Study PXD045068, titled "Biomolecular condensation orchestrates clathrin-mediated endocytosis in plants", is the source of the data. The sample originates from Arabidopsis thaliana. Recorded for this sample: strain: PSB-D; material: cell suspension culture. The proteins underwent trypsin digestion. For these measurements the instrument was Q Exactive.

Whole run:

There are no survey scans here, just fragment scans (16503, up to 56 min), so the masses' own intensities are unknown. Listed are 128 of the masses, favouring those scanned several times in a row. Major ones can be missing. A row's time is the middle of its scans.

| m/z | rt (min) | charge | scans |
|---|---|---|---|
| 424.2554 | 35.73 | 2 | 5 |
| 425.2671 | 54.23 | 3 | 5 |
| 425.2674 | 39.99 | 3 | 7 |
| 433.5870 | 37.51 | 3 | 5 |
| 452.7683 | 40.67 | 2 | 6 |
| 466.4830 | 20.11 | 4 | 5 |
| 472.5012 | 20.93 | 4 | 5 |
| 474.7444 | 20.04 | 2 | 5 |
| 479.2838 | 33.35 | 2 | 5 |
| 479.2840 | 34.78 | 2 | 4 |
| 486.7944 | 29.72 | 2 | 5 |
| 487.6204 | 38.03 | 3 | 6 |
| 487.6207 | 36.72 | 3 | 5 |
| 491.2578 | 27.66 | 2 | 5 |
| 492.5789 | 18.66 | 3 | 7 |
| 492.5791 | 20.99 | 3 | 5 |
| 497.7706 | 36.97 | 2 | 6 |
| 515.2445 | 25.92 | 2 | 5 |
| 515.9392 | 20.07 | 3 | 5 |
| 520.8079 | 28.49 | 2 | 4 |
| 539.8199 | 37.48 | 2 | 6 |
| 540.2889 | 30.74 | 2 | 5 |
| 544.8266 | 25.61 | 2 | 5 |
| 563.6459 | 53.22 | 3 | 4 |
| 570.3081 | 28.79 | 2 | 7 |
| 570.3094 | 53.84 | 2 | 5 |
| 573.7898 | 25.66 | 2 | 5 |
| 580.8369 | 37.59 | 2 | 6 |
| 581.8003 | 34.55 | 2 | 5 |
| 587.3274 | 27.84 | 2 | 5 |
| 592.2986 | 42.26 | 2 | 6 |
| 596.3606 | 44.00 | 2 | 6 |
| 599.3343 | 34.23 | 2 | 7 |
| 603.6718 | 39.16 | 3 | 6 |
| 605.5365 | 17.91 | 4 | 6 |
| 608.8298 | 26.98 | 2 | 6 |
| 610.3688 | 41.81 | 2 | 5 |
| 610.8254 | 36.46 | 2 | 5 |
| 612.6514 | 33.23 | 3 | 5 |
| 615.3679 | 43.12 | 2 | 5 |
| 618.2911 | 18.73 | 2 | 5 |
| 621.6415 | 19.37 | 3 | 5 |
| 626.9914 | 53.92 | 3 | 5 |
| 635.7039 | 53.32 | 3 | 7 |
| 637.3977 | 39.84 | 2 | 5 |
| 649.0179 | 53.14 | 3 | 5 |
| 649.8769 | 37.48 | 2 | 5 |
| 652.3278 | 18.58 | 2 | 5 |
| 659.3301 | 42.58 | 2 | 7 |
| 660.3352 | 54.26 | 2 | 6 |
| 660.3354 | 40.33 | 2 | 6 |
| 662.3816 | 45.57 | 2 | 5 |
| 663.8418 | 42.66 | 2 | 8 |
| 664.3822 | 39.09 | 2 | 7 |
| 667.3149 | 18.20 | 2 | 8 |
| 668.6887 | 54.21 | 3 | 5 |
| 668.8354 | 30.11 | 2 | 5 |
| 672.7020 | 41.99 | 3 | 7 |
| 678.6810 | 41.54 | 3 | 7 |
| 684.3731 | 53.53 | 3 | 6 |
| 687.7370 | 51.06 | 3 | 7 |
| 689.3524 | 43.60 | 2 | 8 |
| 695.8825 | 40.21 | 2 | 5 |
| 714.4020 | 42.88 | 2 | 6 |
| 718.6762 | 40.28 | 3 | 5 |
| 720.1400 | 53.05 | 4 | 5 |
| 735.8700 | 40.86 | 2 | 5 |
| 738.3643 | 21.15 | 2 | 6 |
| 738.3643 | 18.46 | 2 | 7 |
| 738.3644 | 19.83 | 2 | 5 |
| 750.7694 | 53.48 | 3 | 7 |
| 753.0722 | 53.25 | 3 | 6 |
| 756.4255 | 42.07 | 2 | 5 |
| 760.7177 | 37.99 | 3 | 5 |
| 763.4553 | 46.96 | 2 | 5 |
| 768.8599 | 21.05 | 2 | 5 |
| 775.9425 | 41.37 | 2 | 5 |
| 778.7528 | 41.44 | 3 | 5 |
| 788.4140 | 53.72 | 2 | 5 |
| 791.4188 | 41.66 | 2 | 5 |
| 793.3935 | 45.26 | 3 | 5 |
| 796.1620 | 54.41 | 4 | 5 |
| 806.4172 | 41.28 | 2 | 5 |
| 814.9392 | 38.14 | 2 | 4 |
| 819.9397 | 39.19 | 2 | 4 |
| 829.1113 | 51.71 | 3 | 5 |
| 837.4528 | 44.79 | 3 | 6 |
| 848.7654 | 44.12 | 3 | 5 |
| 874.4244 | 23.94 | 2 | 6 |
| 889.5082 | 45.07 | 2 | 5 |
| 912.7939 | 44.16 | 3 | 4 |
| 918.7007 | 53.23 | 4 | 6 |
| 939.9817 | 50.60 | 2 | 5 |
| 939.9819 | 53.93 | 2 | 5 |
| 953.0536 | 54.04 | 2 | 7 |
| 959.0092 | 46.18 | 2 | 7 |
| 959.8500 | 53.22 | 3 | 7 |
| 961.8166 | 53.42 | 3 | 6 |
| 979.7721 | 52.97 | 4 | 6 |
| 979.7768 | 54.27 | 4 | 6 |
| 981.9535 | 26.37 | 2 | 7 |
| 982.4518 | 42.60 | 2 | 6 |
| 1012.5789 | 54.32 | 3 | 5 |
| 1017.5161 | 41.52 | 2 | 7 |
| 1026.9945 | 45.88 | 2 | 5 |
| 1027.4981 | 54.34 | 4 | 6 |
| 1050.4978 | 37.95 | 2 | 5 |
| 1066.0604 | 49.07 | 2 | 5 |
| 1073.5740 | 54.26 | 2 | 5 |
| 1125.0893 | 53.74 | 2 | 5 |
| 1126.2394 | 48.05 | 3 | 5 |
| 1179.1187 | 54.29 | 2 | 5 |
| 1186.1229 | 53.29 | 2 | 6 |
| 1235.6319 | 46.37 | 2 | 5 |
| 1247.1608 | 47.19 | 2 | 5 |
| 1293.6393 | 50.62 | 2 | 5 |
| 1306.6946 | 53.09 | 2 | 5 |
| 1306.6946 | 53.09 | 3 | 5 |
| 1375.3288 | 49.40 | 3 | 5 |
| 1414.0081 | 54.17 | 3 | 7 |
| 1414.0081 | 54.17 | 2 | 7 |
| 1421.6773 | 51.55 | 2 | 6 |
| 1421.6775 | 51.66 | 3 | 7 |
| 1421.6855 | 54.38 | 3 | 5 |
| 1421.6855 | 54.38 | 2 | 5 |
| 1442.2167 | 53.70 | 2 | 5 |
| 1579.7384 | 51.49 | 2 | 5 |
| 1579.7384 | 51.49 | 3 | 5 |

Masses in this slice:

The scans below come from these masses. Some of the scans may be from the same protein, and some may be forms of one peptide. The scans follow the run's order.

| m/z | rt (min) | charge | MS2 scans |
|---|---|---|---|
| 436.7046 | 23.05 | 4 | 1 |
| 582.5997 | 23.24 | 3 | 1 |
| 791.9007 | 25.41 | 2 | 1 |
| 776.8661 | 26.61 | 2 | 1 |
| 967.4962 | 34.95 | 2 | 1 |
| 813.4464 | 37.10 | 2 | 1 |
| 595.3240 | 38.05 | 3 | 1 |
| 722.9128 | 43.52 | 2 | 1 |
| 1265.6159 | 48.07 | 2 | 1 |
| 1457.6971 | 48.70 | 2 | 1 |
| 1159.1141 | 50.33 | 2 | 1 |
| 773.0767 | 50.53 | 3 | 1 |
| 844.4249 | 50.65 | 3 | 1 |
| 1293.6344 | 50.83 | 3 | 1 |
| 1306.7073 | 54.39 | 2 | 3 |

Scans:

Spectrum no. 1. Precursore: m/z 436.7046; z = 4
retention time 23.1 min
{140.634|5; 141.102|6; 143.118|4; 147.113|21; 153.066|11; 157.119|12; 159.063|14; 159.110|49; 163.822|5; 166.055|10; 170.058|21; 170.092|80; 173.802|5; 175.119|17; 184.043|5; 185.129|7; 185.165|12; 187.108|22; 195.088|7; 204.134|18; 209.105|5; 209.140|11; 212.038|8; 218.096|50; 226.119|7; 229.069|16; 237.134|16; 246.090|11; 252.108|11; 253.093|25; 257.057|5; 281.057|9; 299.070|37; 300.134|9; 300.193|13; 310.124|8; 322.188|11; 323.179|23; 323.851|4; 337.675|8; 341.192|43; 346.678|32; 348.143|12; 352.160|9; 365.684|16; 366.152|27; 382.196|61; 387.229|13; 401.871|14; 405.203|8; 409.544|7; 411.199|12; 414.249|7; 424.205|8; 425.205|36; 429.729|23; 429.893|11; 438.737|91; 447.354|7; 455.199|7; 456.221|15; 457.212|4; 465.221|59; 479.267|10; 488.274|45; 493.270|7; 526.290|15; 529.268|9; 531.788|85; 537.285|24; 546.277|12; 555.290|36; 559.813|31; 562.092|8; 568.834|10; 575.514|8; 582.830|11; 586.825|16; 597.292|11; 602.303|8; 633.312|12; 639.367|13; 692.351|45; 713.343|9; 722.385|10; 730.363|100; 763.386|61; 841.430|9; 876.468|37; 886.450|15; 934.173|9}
Fragment ions: none made
Candidate: no peptide assigned

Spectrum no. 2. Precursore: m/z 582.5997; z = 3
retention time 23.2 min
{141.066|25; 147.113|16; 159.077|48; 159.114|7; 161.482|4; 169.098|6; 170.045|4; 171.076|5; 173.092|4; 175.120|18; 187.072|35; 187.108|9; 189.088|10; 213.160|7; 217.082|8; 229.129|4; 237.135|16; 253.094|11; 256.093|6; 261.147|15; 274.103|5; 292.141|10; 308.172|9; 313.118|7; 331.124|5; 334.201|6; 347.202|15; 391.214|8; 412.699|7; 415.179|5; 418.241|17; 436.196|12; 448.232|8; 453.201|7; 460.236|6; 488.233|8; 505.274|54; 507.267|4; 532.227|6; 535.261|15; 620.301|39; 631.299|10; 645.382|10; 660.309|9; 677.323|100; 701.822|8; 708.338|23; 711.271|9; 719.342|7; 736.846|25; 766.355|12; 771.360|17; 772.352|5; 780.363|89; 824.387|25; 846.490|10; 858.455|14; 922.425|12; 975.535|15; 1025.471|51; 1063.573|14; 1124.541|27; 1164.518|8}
Fragment ions: y7 = 677.323; y16^2 = 780.363; y5 = 505.274; y10 = 1025.471; a2 = 159.077; y6 = 620.301; b2 = 187.072; y11 = 1124.541; y15^2 = 736.846; y8 = 824.387; y14^2 = 708.338; y1 = 175.120; y4 = 418.241; y16-18^2 = 771.360; HV internal = 237.135; y3 = 347.202; ES-28 internal = 189.088; PGH internal = 292.141; y12^2 = 631.299; VS internal = 187.108; ES internal = 217.082; b4-18 = 313.118; VS-28 internal = 159.114; y8^2 = 412.699; b3-18 = 256.093; VS-18 internal = 169.098; b3 = 274.103; b4 = 331.124; y2-17 = 229.129; AT internal = 173.092
Candidate: GESGPGHVSNFGDSATAR
Match confidence: almost certain

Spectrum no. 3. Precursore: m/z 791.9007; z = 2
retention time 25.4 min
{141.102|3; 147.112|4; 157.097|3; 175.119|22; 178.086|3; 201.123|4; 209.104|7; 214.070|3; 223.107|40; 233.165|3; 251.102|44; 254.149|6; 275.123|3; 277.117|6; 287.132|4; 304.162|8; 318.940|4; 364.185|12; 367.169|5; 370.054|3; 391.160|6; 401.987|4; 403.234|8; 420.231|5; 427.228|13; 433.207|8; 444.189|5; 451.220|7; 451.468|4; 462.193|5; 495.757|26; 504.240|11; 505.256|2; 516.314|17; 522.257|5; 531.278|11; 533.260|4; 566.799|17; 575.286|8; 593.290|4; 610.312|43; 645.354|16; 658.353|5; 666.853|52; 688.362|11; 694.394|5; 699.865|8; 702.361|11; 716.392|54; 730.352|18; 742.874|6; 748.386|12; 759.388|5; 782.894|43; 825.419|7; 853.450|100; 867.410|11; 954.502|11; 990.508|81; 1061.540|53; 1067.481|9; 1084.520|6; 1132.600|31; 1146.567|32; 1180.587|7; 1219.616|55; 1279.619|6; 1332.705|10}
Fragment ions: y7 = 853.450; y8 = 990.508; y11 = 1219.616; y6 = 716.392; y9 = 1061.540; y12^2 = 666.853; b2 = 251.102; y11^2 = 610.312; precursor-18^2 = 782.894; a2 = 223.107; y10 = 1132.600; y8^2 = 495.757; y1 = 175.119; b7 = 730.352; y10^2 = 566.799; y4 = 516.314; y5 = 645.354; y7^2 = 427.228; b3 = 364.185; y13^2 = 748.386; a7 = 702.361; b8 = 867.410; b5-18 = 504.240; y9^2 = 531.278; y12 = 1332.705; b10 = 1067.481; b4-18 = 433.207; b6-18 = 575.286; y3 = 403.234; y2 = 304.162; b11 = 1180.587; AH internal = 209.104; b4 = 451.220; b12 = 1279.619; y12-17^2 = 658.353; b5 = 522.257; SAAH internal = 367.169; b6 = 593.290; y2-17 = 287.132; LS internal = 201.123; HH internal = 275.123
Candidate: SYLSAAHHAELVER
Match confidence: almost certain

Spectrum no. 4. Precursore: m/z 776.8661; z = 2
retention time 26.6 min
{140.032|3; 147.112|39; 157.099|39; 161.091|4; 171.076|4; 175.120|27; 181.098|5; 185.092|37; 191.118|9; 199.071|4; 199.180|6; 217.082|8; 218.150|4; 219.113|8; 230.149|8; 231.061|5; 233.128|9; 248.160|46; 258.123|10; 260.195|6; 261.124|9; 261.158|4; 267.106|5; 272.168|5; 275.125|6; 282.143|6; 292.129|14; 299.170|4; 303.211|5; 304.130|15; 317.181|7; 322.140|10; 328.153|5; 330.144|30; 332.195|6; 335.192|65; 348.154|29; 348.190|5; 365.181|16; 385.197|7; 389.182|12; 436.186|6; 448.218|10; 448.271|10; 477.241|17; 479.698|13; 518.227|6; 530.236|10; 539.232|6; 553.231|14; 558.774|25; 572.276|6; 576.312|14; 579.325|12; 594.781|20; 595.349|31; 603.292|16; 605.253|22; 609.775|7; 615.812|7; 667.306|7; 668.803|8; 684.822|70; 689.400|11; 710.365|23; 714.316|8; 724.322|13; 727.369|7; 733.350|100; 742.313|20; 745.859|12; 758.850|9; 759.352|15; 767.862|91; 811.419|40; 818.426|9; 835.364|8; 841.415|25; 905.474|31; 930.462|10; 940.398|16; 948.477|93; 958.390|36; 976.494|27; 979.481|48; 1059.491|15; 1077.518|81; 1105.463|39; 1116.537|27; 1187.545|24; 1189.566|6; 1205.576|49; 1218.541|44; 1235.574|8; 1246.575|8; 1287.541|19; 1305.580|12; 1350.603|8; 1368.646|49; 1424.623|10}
Fragment ions: y12^2 = 733.350; y8 = 948.477; precursor-18^2 = 767.862; y9 = 1077.518; y11^2 = 684.822; y3 = 335.192; y11 = 1368.646; y10 = 1205.576; y2 = 248.160; b10 = 1218.541; y7 = 811.419; a2 = 157.099; b9 = 1105.463; y1 = 147.112; b2 = 185.092; b8 = 958.390; y5 = 595.349; b3-18 = 330.144; b3 = 348.154; y6 = 710.365; b5 = 605.253; b6 = 742.313; y10-17^2 = 594.781; y10^2 = 603.292; YQ internal = 292.129; b9^2 = 553.231; b8^2 = 479.698; PYQ internal = 389.182; b11 = 1305.580; y8-18 = 930.462; y4 = 448.271; PY-28 internal = 233.128; PY internal = 261.124; TD internal = 217.082; a6 = 714.316; y2-18 = 230.149; b10^2 = 609.775; y3-18 = 317.181; PYQE internal = 518.227; FLS internal = 348.190; EH internal = 267.106; TD-18 internal = 199.071; FL internal = 261.158
Candidate: SPYQEHTDFLSTK
Match confidence: almost certain

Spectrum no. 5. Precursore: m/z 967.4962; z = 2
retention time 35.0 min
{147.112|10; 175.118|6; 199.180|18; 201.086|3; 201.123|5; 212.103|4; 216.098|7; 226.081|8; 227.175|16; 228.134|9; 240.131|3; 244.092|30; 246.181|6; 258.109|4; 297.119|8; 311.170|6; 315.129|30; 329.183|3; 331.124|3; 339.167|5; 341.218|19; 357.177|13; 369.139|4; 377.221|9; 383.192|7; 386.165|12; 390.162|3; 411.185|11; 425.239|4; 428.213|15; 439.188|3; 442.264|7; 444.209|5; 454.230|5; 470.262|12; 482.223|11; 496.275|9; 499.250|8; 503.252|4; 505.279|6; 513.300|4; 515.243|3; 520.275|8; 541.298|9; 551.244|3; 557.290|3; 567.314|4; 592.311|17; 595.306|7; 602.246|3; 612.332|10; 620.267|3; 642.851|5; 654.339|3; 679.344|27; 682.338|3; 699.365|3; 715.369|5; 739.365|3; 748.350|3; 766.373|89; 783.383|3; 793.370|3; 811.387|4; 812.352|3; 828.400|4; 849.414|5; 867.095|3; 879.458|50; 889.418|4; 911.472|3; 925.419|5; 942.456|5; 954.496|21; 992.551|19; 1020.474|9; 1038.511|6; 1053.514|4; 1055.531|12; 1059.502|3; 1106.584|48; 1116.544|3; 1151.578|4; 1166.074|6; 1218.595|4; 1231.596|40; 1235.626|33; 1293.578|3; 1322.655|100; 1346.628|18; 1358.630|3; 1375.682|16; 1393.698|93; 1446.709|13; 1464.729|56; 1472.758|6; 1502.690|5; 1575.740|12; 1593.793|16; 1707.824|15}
Fragment ions: y12 = 1322.655; y13 = 1393.698; y7 = 766.373; y14 = 1464.729; y8 = 879.458; y10 = 1106.584; y11 = 1235.626; NE internal = 244.092; NEA internal = 315.129; y6 = 679.344; y9 = 992.551; b3 = 341.218; a2 = 199.180; y5 = 592.311; b2 = 227.175; y15 = 1593.793; y13-18 = 1375.682; LNEA internal = 428.213; y16 = 1707.824; y14-18 = 1446.709; LNE internal = 357.177; NEAA internal = 386.165; b10 = 1055.531; b4 = 470.262; y1 = 147.112; b6 = 612.332; LN internal = 228.134; y3 = 377.221; b5 = 541.298; NE-18 internal = 226.081; NEA-18 internal = 297.119; b6-17 = 595.306; a4 = 442.264; SQ internal = 216.098; y4 = 505.279; b10-17 = 1038.511; y2 = 246.181; LNE-18 internal = 339.167; b9 = 942.456; b9-17 = 925.419; IS internal = 201.123; SENL internal = 444.209; y11-17 = 1218.595; b8-17 = 811.387; b8 = 828.400; b11-17 = 1151.578; a5 = 513.300; SSSQ internal = 390.162; b7 = 699.365; b7-17 = 682.338; SEN internal = 331.124; EA internal = 201.086
Candidate: LLNEAASENLISSSQMVK
Match confidence: almost certain

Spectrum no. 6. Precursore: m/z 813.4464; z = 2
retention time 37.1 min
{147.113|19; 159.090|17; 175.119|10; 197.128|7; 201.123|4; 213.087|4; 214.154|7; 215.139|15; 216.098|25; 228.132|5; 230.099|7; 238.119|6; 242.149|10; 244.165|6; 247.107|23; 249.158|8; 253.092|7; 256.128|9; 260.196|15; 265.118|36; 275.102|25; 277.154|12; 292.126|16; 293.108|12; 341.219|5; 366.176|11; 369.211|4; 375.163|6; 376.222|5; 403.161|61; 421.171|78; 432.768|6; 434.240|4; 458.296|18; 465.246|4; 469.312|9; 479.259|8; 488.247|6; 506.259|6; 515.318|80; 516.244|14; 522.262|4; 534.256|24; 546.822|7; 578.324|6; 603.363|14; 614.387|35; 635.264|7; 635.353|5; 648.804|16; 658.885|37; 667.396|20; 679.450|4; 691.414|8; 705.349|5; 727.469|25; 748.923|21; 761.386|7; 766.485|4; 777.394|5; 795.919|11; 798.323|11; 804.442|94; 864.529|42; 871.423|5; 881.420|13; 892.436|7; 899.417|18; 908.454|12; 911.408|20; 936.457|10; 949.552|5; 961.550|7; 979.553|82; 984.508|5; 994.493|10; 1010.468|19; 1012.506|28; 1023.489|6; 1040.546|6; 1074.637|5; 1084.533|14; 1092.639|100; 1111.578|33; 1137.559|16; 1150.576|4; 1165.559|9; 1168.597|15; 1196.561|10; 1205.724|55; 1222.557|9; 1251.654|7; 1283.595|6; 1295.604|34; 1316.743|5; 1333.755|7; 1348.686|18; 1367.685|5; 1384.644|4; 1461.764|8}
Fragment ions: y10 = 1092.639; precursor-18^2 = 804.442; y9 = 979.553; y5 = 515.318; b3 = 421.171; b3-18 = 403.161; y11 = 1205.724; y8 = 864.529; y12-17^2 = 658.885; a2 = 265.118; y6 = 614.387; b9 = 1111.578; b8 = 1012.506; y7 = 727.469; b2-18 = 275.102; b4 = 534.256; y13^2 = 748.923; y12^2 = 667.396; y1 = 147.113; b7 = 899.417; b12-18 = 1348.686; y4 = 458.296; YQ internal = 292.126; TL internal = 215.139; b10 = 1168.597; y2 = 260.196; y11^2 = 603.363; b4-18 = 516.244; b7-18 = 881.420; IDH internal = 366.176; b8-18 = 994.493; QI internal = 242.149; GPT internal = 256.128; b13-18 = 1461.764; IIDH internal = 479.259; y10^2 = 546.822; DH internal = 253.092; QI-28 internal = 214.154; y9-18 = 961.550; TL-18 internal = 197.128; y8^2 = 432.768; GPT-18 internal = 238.119; a4 = 506.259; y12-17 = 1316.743; a8 = 984.508; y10-18 = 1074.637; a7 = 871.423; DHLV internal = 465.246; b10-18 = 1150.576; GPTL internal = 369.211
Candidate: EYQIIDHLVGPTLK
Match confidence: almost certain

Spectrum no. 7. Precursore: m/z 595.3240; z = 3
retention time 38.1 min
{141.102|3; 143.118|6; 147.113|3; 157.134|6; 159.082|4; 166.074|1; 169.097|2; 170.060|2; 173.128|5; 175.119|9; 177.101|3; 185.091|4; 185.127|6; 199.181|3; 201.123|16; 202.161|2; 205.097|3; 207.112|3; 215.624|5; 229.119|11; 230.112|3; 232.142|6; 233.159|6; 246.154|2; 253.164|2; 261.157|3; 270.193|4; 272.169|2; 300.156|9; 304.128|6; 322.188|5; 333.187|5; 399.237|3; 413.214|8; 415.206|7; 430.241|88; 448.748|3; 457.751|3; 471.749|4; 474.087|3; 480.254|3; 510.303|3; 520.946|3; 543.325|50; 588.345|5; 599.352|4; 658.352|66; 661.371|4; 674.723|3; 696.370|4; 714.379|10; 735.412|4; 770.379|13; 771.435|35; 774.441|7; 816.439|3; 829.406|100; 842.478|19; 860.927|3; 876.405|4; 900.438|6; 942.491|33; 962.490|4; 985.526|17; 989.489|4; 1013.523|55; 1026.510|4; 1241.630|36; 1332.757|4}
Fragment ions: b7 = 829.406; y4 = 430.241; y6 = 658.352; b9 = 1013.523; y5 = 543.325; b11 = 1241.630; y7 = 771.435; b8 = 942.491; y8 = 842.478; a9 = 985.526; SL internal = 201.123; LD internal = 229.119; b6 = 714.379; DLA internal = 300.156; y1 = 175.119; y4-17 = 413.214; b7^2 = 415.206; LA-28 internal = 157.134; LA internal = 185.127; SL-28 internal = 173.128; y3 = 333.187; y4^2 = 215.624; b8^2 = 471.749; PS internal = 185.091; b2 = 270.193; b6-18 = 696.370; b5 = 599.352; y4-17^2 = 207.112; b3 = 399.237; y2 = 246.154; b2-17 = 253.164; y5^2 = 272.169
Candidate: LRESLDDLALDIPSAR
Match confidence: almost certain

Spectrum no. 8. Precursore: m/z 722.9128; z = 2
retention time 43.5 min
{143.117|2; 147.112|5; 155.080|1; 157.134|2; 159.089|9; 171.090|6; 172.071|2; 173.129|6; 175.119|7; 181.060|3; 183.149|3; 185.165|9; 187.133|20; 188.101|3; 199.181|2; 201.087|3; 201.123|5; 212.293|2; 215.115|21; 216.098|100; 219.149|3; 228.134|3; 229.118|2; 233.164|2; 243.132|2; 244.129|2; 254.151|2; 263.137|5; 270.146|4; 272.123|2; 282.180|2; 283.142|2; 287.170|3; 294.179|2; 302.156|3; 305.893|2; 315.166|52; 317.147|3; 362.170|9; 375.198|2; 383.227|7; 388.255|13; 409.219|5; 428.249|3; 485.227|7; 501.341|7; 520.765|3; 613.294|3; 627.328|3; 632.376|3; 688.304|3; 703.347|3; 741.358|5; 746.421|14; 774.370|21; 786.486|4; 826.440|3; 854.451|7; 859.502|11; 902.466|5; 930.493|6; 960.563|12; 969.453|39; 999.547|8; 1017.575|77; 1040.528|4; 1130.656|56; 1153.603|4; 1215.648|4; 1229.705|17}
Fragment ions: b2 = 216.098; y10 = 1017.575; y11 = 1130.656; b3 = 315.166; y7 = 746.421; y4 = 388.255; y9 = 960.563; y8 = 859.502; y5 = 501.341; y1 = 147.112; y2-17 = 201.123; a3 = 287.170; y6 = 632.376; b4 = 428.249; LN internal = 228.134; a2 = 188.101
Candidate: TNVIGTLNMLGLAK
Match confidence: almost certain

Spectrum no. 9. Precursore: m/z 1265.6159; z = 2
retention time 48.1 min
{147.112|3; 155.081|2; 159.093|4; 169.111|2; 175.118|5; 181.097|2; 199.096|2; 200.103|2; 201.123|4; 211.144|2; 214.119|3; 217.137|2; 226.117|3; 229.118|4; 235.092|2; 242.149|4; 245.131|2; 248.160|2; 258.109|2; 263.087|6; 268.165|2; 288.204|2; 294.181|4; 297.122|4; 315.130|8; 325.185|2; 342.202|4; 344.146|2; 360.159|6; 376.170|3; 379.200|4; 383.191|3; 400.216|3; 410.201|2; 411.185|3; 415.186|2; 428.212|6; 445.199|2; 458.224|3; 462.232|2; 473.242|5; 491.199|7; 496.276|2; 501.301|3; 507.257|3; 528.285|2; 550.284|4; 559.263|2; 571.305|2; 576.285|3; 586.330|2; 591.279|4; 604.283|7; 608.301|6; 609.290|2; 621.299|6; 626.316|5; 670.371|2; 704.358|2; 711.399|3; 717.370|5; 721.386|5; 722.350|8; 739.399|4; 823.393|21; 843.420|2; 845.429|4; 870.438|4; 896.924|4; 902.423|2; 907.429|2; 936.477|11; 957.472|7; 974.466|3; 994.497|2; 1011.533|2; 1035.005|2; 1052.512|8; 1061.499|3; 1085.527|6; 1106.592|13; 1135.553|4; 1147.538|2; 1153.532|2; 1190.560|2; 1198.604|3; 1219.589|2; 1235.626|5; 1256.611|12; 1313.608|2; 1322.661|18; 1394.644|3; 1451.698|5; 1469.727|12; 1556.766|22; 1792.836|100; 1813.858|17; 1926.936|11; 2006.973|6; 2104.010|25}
Fragment ions: y14 = 1556.766; y7 = 823.393; y12 = 1322.661; y16 = 1813.858; y10 = 1106.592; y13 = 1469.727; precursor-18^2 = 1256.611; y8 = 936.477; y17 = 1926.936; y6 = 722.350; b4 = 491.199; b5 = 604.283; MLD internal = 360.159; b2 = 263.087; y5 = 621.299; y11 = 1235.626; MLDL internal = 473.242; b6 = 717.370; LDL internal = 342.202; y3 = 379.200; b7 = 845.429; b9 = 1061.499; a5 = 576.285; y1 = 147.112; b3 = 376.170; b8 = 974.466; y4 = 507.257; LQES internal = 458.224; y2 = 248.160; b10-18 = 1190.560; a2 = 235.092; y16^2 = 907.429
Candidate: MMLDLLQESFSEGLITTNQMTK
Match confidence: almost certain

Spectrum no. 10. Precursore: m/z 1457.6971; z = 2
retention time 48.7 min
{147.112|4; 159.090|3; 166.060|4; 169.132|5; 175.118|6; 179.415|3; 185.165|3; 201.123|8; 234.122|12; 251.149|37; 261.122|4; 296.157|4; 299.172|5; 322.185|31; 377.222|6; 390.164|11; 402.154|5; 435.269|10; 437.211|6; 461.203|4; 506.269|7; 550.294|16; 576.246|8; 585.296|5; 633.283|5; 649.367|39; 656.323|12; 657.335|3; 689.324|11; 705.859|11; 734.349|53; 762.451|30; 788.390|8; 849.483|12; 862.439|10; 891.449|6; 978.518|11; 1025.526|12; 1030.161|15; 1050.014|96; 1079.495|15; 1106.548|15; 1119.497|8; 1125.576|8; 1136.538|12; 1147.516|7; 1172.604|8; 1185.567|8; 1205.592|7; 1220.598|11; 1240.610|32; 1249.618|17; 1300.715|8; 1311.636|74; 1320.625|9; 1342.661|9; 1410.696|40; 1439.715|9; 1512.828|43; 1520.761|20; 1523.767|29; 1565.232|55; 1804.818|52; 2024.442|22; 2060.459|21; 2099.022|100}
Fragment ions: none made
Candidate: unknown

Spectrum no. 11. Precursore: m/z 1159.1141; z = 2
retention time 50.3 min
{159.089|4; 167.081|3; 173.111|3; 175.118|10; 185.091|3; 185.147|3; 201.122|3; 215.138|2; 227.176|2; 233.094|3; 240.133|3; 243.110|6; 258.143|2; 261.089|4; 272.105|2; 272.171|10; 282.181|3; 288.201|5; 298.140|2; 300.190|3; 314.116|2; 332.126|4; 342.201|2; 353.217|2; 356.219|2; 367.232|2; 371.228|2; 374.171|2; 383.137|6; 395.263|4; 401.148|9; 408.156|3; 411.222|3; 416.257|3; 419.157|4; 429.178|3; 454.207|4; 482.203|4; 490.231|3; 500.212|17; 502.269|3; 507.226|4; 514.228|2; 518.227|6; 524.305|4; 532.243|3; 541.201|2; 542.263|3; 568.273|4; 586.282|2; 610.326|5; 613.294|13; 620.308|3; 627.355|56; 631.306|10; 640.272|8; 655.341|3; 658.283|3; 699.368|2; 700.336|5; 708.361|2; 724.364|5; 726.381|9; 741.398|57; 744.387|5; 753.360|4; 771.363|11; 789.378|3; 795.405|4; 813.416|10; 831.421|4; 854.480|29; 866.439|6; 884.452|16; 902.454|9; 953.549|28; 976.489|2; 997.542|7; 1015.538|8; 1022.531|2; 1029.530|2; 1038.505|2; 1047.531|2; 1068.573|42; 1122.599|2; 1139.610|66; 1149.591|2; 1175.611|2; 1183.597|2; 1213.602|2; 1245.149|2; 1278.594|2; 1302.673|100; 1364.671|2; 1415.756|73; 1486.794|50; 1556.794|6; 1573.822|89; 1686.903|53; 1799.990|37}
Fragment ions: y11 = 1302.673; y14 = 1573.822; y12 = 1415.756; y10 = 1139.610; y6 = 741.398; y5 = 627.355; y15 = 1686.903; y13 = 1486.794; y9 = 1068.573; y16 = 1799.990; y7 = 854.480; y8 = 953.549; b5-18 = 500.212; b9-18 = 884.452; b6-18 = 613.294; b6 = 631.306; y1 = 175.118; b8-18 = 813.416; b4-18 = 401.148; b9 = 902.454; b7-18 = 726.381; b10 = 1015.538; b10-18 = 997.542; b5 = 518.227; y14-17 = 1556.794; b7 = 744.387; y6-17 = 724.364; y5-17 = 610.326; y2 = 288.201; b4 = 419.157; b2 = 261.089; b3 = 332.126; b8 = 831.421; LS internal = 201.122; ASV-18 internal = 240.133; SVL-18 internal = 282.181; a2 = 233.094; SVL internal = 300.190; y3 = 416.257; a5 = 490.231; b13 = 1364.671; b3-18 = 314.116; y12-18^2 = 699.368; ASV internal = 258.143; y10-17 = 1122.599; ASVL internal = 371.228; LL internal = 227.176
Candidate: EMASVLLSALYADVINPNQIR
Match confidence: almost certain

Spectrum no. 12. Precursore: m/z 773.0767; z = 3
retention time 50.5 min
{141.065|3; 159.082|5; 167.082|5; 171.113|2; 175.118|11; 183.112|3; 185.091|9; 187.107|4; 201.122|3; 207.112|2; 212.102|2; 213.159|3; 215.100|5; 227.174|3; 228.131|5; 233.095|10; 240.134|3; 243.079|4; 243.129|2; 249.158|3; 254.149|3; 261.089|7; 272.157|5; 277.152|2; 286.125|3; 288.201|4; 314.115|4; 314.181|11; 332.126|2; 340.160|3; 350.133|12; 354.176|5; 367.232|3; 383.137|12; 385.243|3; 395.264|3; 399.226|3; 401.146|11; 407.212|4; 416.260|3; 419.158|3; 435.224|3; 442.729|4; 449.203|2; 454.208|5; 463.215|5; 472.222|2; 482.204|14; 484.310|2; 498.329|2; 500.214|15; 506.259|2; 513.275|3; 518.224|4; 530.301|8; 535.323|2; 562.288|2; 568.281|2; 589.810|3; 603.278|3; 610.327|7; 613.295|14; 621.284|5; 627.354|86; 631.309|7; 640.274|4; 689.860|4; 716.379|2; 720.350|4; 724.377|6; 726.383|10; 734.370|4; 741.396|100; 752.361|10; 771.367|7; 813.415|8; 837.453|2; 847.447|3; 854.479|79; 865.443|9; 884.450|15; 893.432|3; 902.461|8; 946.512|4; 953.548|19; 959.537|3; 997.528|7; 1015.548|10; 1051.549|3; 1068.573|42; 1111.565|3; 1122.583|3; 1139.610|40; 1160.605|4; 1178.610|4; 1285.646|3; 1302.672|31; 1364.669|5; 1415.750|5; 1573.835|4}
The same neutral mass as scan 11, in a different charge state and at about the same time. Shared peaks include scan 11's y6, y7, y8, y9, y10, y11, y12 and y14.
Fragment ions: y6 = 741.396; y5 = 627.354; y7 = 854.479; y9 = 1068.573; y10 = 1139.610; y11 = 1302.672; y8 = 953.548; b5-18 = 500.214; b9-18 = 884.450; b6-18 = 613.295; YAD internal = 350.133; y5^2 = 314.181; y1 = 175.118; b4-18 = 401.146; b7-18 = 726.383; a2 = 233.095; b10 = 1015.548; y4 = 530.301; b9 = 902.461; b8-18 = 813.415; b2 = 261.089; b6 = 631.309; b10-18 = 997.528; y5-17 = 610.327; y6-17 = 724.377; IN internal = 228.131; y12 = 1415.750; LYAD internal = 463.215; LSA internal = 272.157; DV internal = 215.100; b13 = 1364.669; y2 = 288.201; b3-18 = 314.115; y14 = 1573.835; b2-18 = 243.079; b5 = 518.224; SV internal = 187.107; b11 = 1178.610; b11-18 = 1160.605; VL internal = 213.159; LLSA internal = 385.243; y11-17 = 1285.646; y3 = 416.260; LS internal = 201.122; y10-17 = 1122.583; LSA-18 internal = 254.149; PNQ internal = 340.160; SALY internal = 435.224; b4 = 419.158; y4-17 = 513.275; LY-28 internal = 249.158; LS-18 internal = 183.112; LL internal = 227.174; y9-17 = 1051.549; NP internal = 212.102; LY internal = 277.152; b3 = 332.126; YADV internal = 449.203; y7-17 = 837.453
Candidate: EMASVLLSALYADVINPNQIR
Match confidence: almost certain

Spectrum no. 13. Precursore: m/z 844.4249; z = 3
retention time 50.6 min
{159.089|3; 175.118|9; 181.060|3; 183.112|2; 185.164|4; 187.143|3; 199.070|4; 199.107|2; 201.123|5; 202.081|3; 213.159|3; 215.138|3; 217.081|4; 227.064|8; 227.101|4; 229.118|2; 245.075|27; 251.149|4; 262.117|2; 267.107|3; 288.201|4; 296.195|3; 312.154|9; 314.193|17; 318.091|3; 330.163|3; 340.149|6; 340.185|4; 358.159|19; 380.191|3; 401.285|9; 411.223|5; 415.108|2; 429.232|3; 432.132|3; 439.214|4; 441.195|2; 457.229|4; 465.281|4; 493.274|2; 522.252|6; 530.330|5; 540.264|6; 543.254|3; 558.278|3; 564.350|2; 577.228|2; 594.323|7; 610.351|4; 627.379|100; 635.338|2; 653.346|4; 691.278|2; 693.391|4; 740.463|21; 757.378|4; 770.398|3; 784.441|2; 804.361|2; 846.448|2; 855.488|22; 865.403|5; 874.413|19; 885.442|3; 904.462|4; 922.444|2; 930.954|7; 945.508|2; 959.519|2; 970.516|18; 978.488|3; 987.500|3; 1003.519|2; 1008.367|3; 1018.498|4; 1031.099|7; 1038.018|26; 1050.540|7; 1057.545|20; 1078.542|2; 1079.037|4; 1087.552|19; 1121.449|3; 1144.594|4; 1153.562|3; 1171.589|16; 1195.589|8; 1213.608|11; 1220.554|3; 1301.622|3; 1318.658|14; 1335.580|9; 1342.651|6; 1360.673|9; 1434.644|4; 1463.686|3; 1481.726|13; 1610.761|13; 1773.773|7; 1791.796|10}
Fragment ions: y5 = 627.379; b2 = 245.075; y17^2 = 1038.018; y7 = 855.488; y6 = 740.463; y9 = 1057.545; b3 = 358.159; y14^2 = 874.413; y18^2 = 1087.552; y8 = 970.516; y5^2 = 314.193; y10 = 1171.589; y11 = 1318.658; y12 = 1481.726; y13 = 1610.761; b10 = 1213.608; b15 = 1791.796; b11 = 1360.673; y3 = 401.285; y1 = 175.118; b10-18 = 1195.589; b2-18 = 227.064; b9 = 1050.540; y15^2 = 930.954; b15-18 = 1773.773; b5-18 = 540.264; b11-18 = 1342.651; b3-18 = 340.149; VT internal = 201.123; y4 = 530.330; y14-18^2 = 865.403; y2 = 288.201; a2 = 217.081; TIIH internal = 465.281; IPE internal = 340.185; b4 = 457.229; IV-28 internal = 185.164; PE internal = 227.101; IH internal = 251.149; y5-17 = 610.351; b4-18 = 439.214; y18-17^2 = 1079.037; b6-18 = 653.346; HE internal = 267.107; NSDD internal = 432.132; IHE internal = 380.191; SDD internal = 318.091; NS internal = 202.081; y16^2 = 987.500; b5 = 558.278; y16-18^2 = 978.488; TI internal = 215.138; y11-17 = 1301.622; TI-28 internal = 187.143; a3 = 330.163; IV internal = 213.159; a4 = 429.232; IHEY internal = 543.254; FN internal = 262.117; y15-17^2 = 922.444; VT-18 internal = 183.112; y18-18^2 = 1078.542; DDIP internal = 441.195; DI internal = 229.118; PE-28 internal = 199.107; IIHE internal = 493.274; b7 = 784.441
Candidate: EDIVTIIHEYFNSDDIPELIR
Match confidence: almost certain

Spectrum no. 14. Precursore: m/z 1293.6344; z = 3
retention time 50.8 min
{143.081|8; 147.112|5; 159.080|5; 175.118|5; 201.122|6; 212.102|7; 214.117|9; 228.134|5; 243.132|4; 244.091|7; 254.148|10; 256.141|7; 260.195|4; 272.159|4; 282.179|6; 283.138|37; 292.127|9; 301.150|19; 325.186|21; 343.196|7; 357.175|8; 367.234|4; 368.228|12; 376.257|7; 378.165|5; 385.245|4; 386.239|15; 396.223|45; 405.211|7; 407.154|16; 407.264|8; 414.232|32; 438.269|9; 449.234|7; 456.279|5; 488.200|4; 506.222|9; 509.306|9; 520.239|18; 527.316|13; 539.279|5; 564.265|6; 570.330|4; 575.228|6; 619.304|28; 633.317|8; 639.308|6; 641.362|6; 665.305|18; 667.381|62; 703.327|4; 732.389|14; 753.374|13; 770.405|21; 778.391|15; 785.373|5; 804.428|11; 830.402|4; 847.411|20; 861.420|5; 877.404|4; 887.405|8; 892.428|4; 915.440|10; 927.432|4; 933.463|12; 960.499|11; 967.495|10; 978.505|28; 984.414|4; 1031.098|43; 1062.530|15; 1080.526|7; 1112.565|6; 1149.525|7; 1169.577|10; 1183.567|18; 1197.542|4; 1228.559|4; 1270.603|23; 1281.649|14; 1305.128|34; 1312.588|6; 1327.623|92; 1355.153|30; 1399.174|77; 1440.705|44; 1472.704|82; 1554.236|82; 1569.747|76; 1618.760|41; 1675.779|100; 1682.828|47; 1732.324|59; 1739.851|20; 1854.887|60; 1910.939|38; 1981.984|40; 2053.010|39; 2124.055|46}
Fragment ions: y30^2 = 1675.779; y11 = 1327.623; y27^2 = 1472.704; y28^2 = 1554.236; y26^2 = 1399.174; y13 = 1569.747; y5 = 667.381; y31^2 = 1732.324; y14 = 1682.828; y19 = 2124.055; b5-18 = 396.223; y12 = 1440.705; y29^2 = 1618.760; y17 = 1981.984; y18 = 2053.010; y16 = 1910.939; b4-18 = 283.138; y24^2 = 1305.128; b5 = 414.232; y10 = 1270.603; b8 = 770.405; b4 = 301.150; INEY internal = 520.239; y9 = 1183.567; NEY internal = 407.154; y19^2 = 1062.530; a5 = 386.239; b6 = 527.316; b8-17 = 753.374; b9 = 933.463; y6 = 804.428; y21^2 = 1169.577; y7 = 967.495; ASI-18 internal = 254.148; b3 = 214.117; b6-18 = 509.306; b2 = 143.081; y3 = 407.264; INE internal = 357.175; AASI internal = 343.196; b10 = 1080.526; NE internal = 244.091; SI internal = 201.122; b7 = 641.362; y13^2 = 785.373; IN internal = 228.134; y1 = 147.112; ASII internal = 385.245; ASI internal = 272.159; IE internal = 243.132; y4 = 570.330; y2 = 260.195
Candidate: AAASIINEYFSTGDVDVAAADLIELGSSEYHPYFIK selected as M+2
Match confidence: almost certain

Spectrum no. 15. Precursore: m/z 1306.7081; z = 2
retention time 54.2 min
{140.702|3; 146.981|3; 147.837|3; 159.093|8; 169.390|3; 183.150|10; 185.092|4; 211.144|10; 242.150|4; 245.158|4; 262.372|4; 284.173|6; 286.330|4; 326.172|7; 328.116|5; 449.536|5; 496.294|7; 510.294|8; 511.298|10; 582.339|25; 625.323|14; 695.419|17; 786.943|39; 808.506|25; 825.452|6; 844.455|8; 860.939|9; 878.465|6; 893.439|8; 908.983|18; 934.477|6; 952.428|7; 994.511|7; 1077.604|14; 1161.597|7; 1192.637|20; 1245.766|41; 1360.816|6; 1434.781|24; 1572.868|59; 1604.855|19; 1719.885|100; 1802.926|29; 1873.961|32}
Fragment ions: none made
Candidate: unknown
Some peaks fit a peptide that may have been co-isolated: LIWTIAEHIDLEGLDPLLADDPDDPLNIIIANIHK [z=3] - y2 = 284.173; y4 = 511.298; y5 = 582.339; y6 = 695.419; y7 = 808.506; b9 = 1077.604; b10 = 1192.637; y11 = 1245.766; y14 = 1572.868; b15 = 1719.885; y16 = 1802.926; y17 = 1873.961

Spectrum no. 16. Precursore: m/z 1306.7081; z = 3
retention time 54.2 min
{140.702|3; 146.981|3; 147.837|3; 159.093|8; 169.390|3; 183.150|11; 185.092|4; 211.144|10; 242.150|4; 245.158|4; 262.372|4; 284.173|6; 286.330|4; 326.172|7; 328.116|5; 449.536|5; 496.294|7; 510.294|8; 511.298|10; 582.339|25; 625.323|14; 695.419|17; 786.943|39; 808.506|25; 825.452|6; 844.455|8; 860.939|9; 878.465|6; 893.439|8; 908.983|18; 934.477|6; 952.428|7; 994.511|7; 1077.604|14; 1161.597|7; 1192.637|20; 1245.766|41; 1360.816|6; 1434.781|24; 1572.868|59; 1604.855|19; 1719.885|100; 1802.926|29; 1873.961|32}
Fragment ions: none made
Candidate: no reliable match
Some peaks fit a peptide that may have been co-isolated: LIWTIAEHIDLEGLDPLLADDPDDPLNIIIANIHK [z=3] - y2 = 284.173; y4 = 511.298; y5 = 582.339; y6 = 695.419; y7 = 808.506; b9 = 1077.604; b10 = 1192.637; y11 = 1245.766; y14 = 1572.868; b15 = 1719.885; y16 = 1802.926; y17 = 1873.961

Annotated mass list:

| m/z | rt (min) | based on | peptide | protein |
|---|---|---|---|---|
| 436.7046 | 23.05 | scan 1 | unassigned | - |
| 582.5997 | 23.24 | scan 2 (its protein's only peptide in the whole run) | GESGPGHVSNFGDSATAR | At3g12130 (rests on one peptide) |
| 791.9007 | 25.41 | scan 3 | SYLSAAHHAELVER | MRF3 |
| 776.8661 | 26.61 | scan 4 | SPYQEHTDFLSTK | RPS2B (or a close relative) |
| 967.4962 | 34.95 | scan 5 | LLNEAASENLISSSQMVK | MRF3 |
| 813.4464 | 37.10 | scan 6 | EYQIIDHLVGPTLK | RPS2B (or a close relative) |
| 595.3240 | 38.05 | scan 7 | LRESLDDLALDIPSAR | MRF3 |
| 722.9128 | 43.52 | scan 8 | TNVIGTLNMLGLAK | UXS3 (or a close relative) |
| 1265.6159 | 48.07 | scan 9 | MMLDLLQESFSEGLITTNQMTK | MRF3 |
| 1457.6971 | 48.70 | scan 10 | unassigned | - |
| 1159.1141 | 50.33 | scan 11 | EMASVLLSALYADVINPNQIR | MRF3 |
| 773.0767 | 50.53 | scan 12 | EMASVLLSALYADVINPNQIR | MRF3 |
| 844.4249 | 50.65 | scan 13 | EDIVTIIHEYFNSDDIPELIR | MRF3 |
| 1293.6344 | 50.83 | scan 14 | AAASIINEYFSTGDVDVAAADLIELGSSEYHPYFIK selected as M+2 | MRF3 |
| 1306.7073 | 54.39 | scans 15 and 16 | unassigned | - |

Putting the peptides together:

- Scans 3, 5, 7, 9, 11, 12, 13 and 14: 7 peptides of MA3 DOMAIN-CONTAINING TRANSLATION REGULATORY FACTOR 3 (MRF3, Q8W4Q4). These scans cover residues 120-155, 170-190, 255-268, 338-355, 360-375, 417-437 and 630-651 of its 702 residues.
- Scans 4 and 6: 2 peptides of Small ribosomal subunit protein uS5y/uS5u/uS5v (RPS2B, Q93VB8). These scans cover residues 83-96 and 257-269 of its 284 residues. Each could also come from a close relative.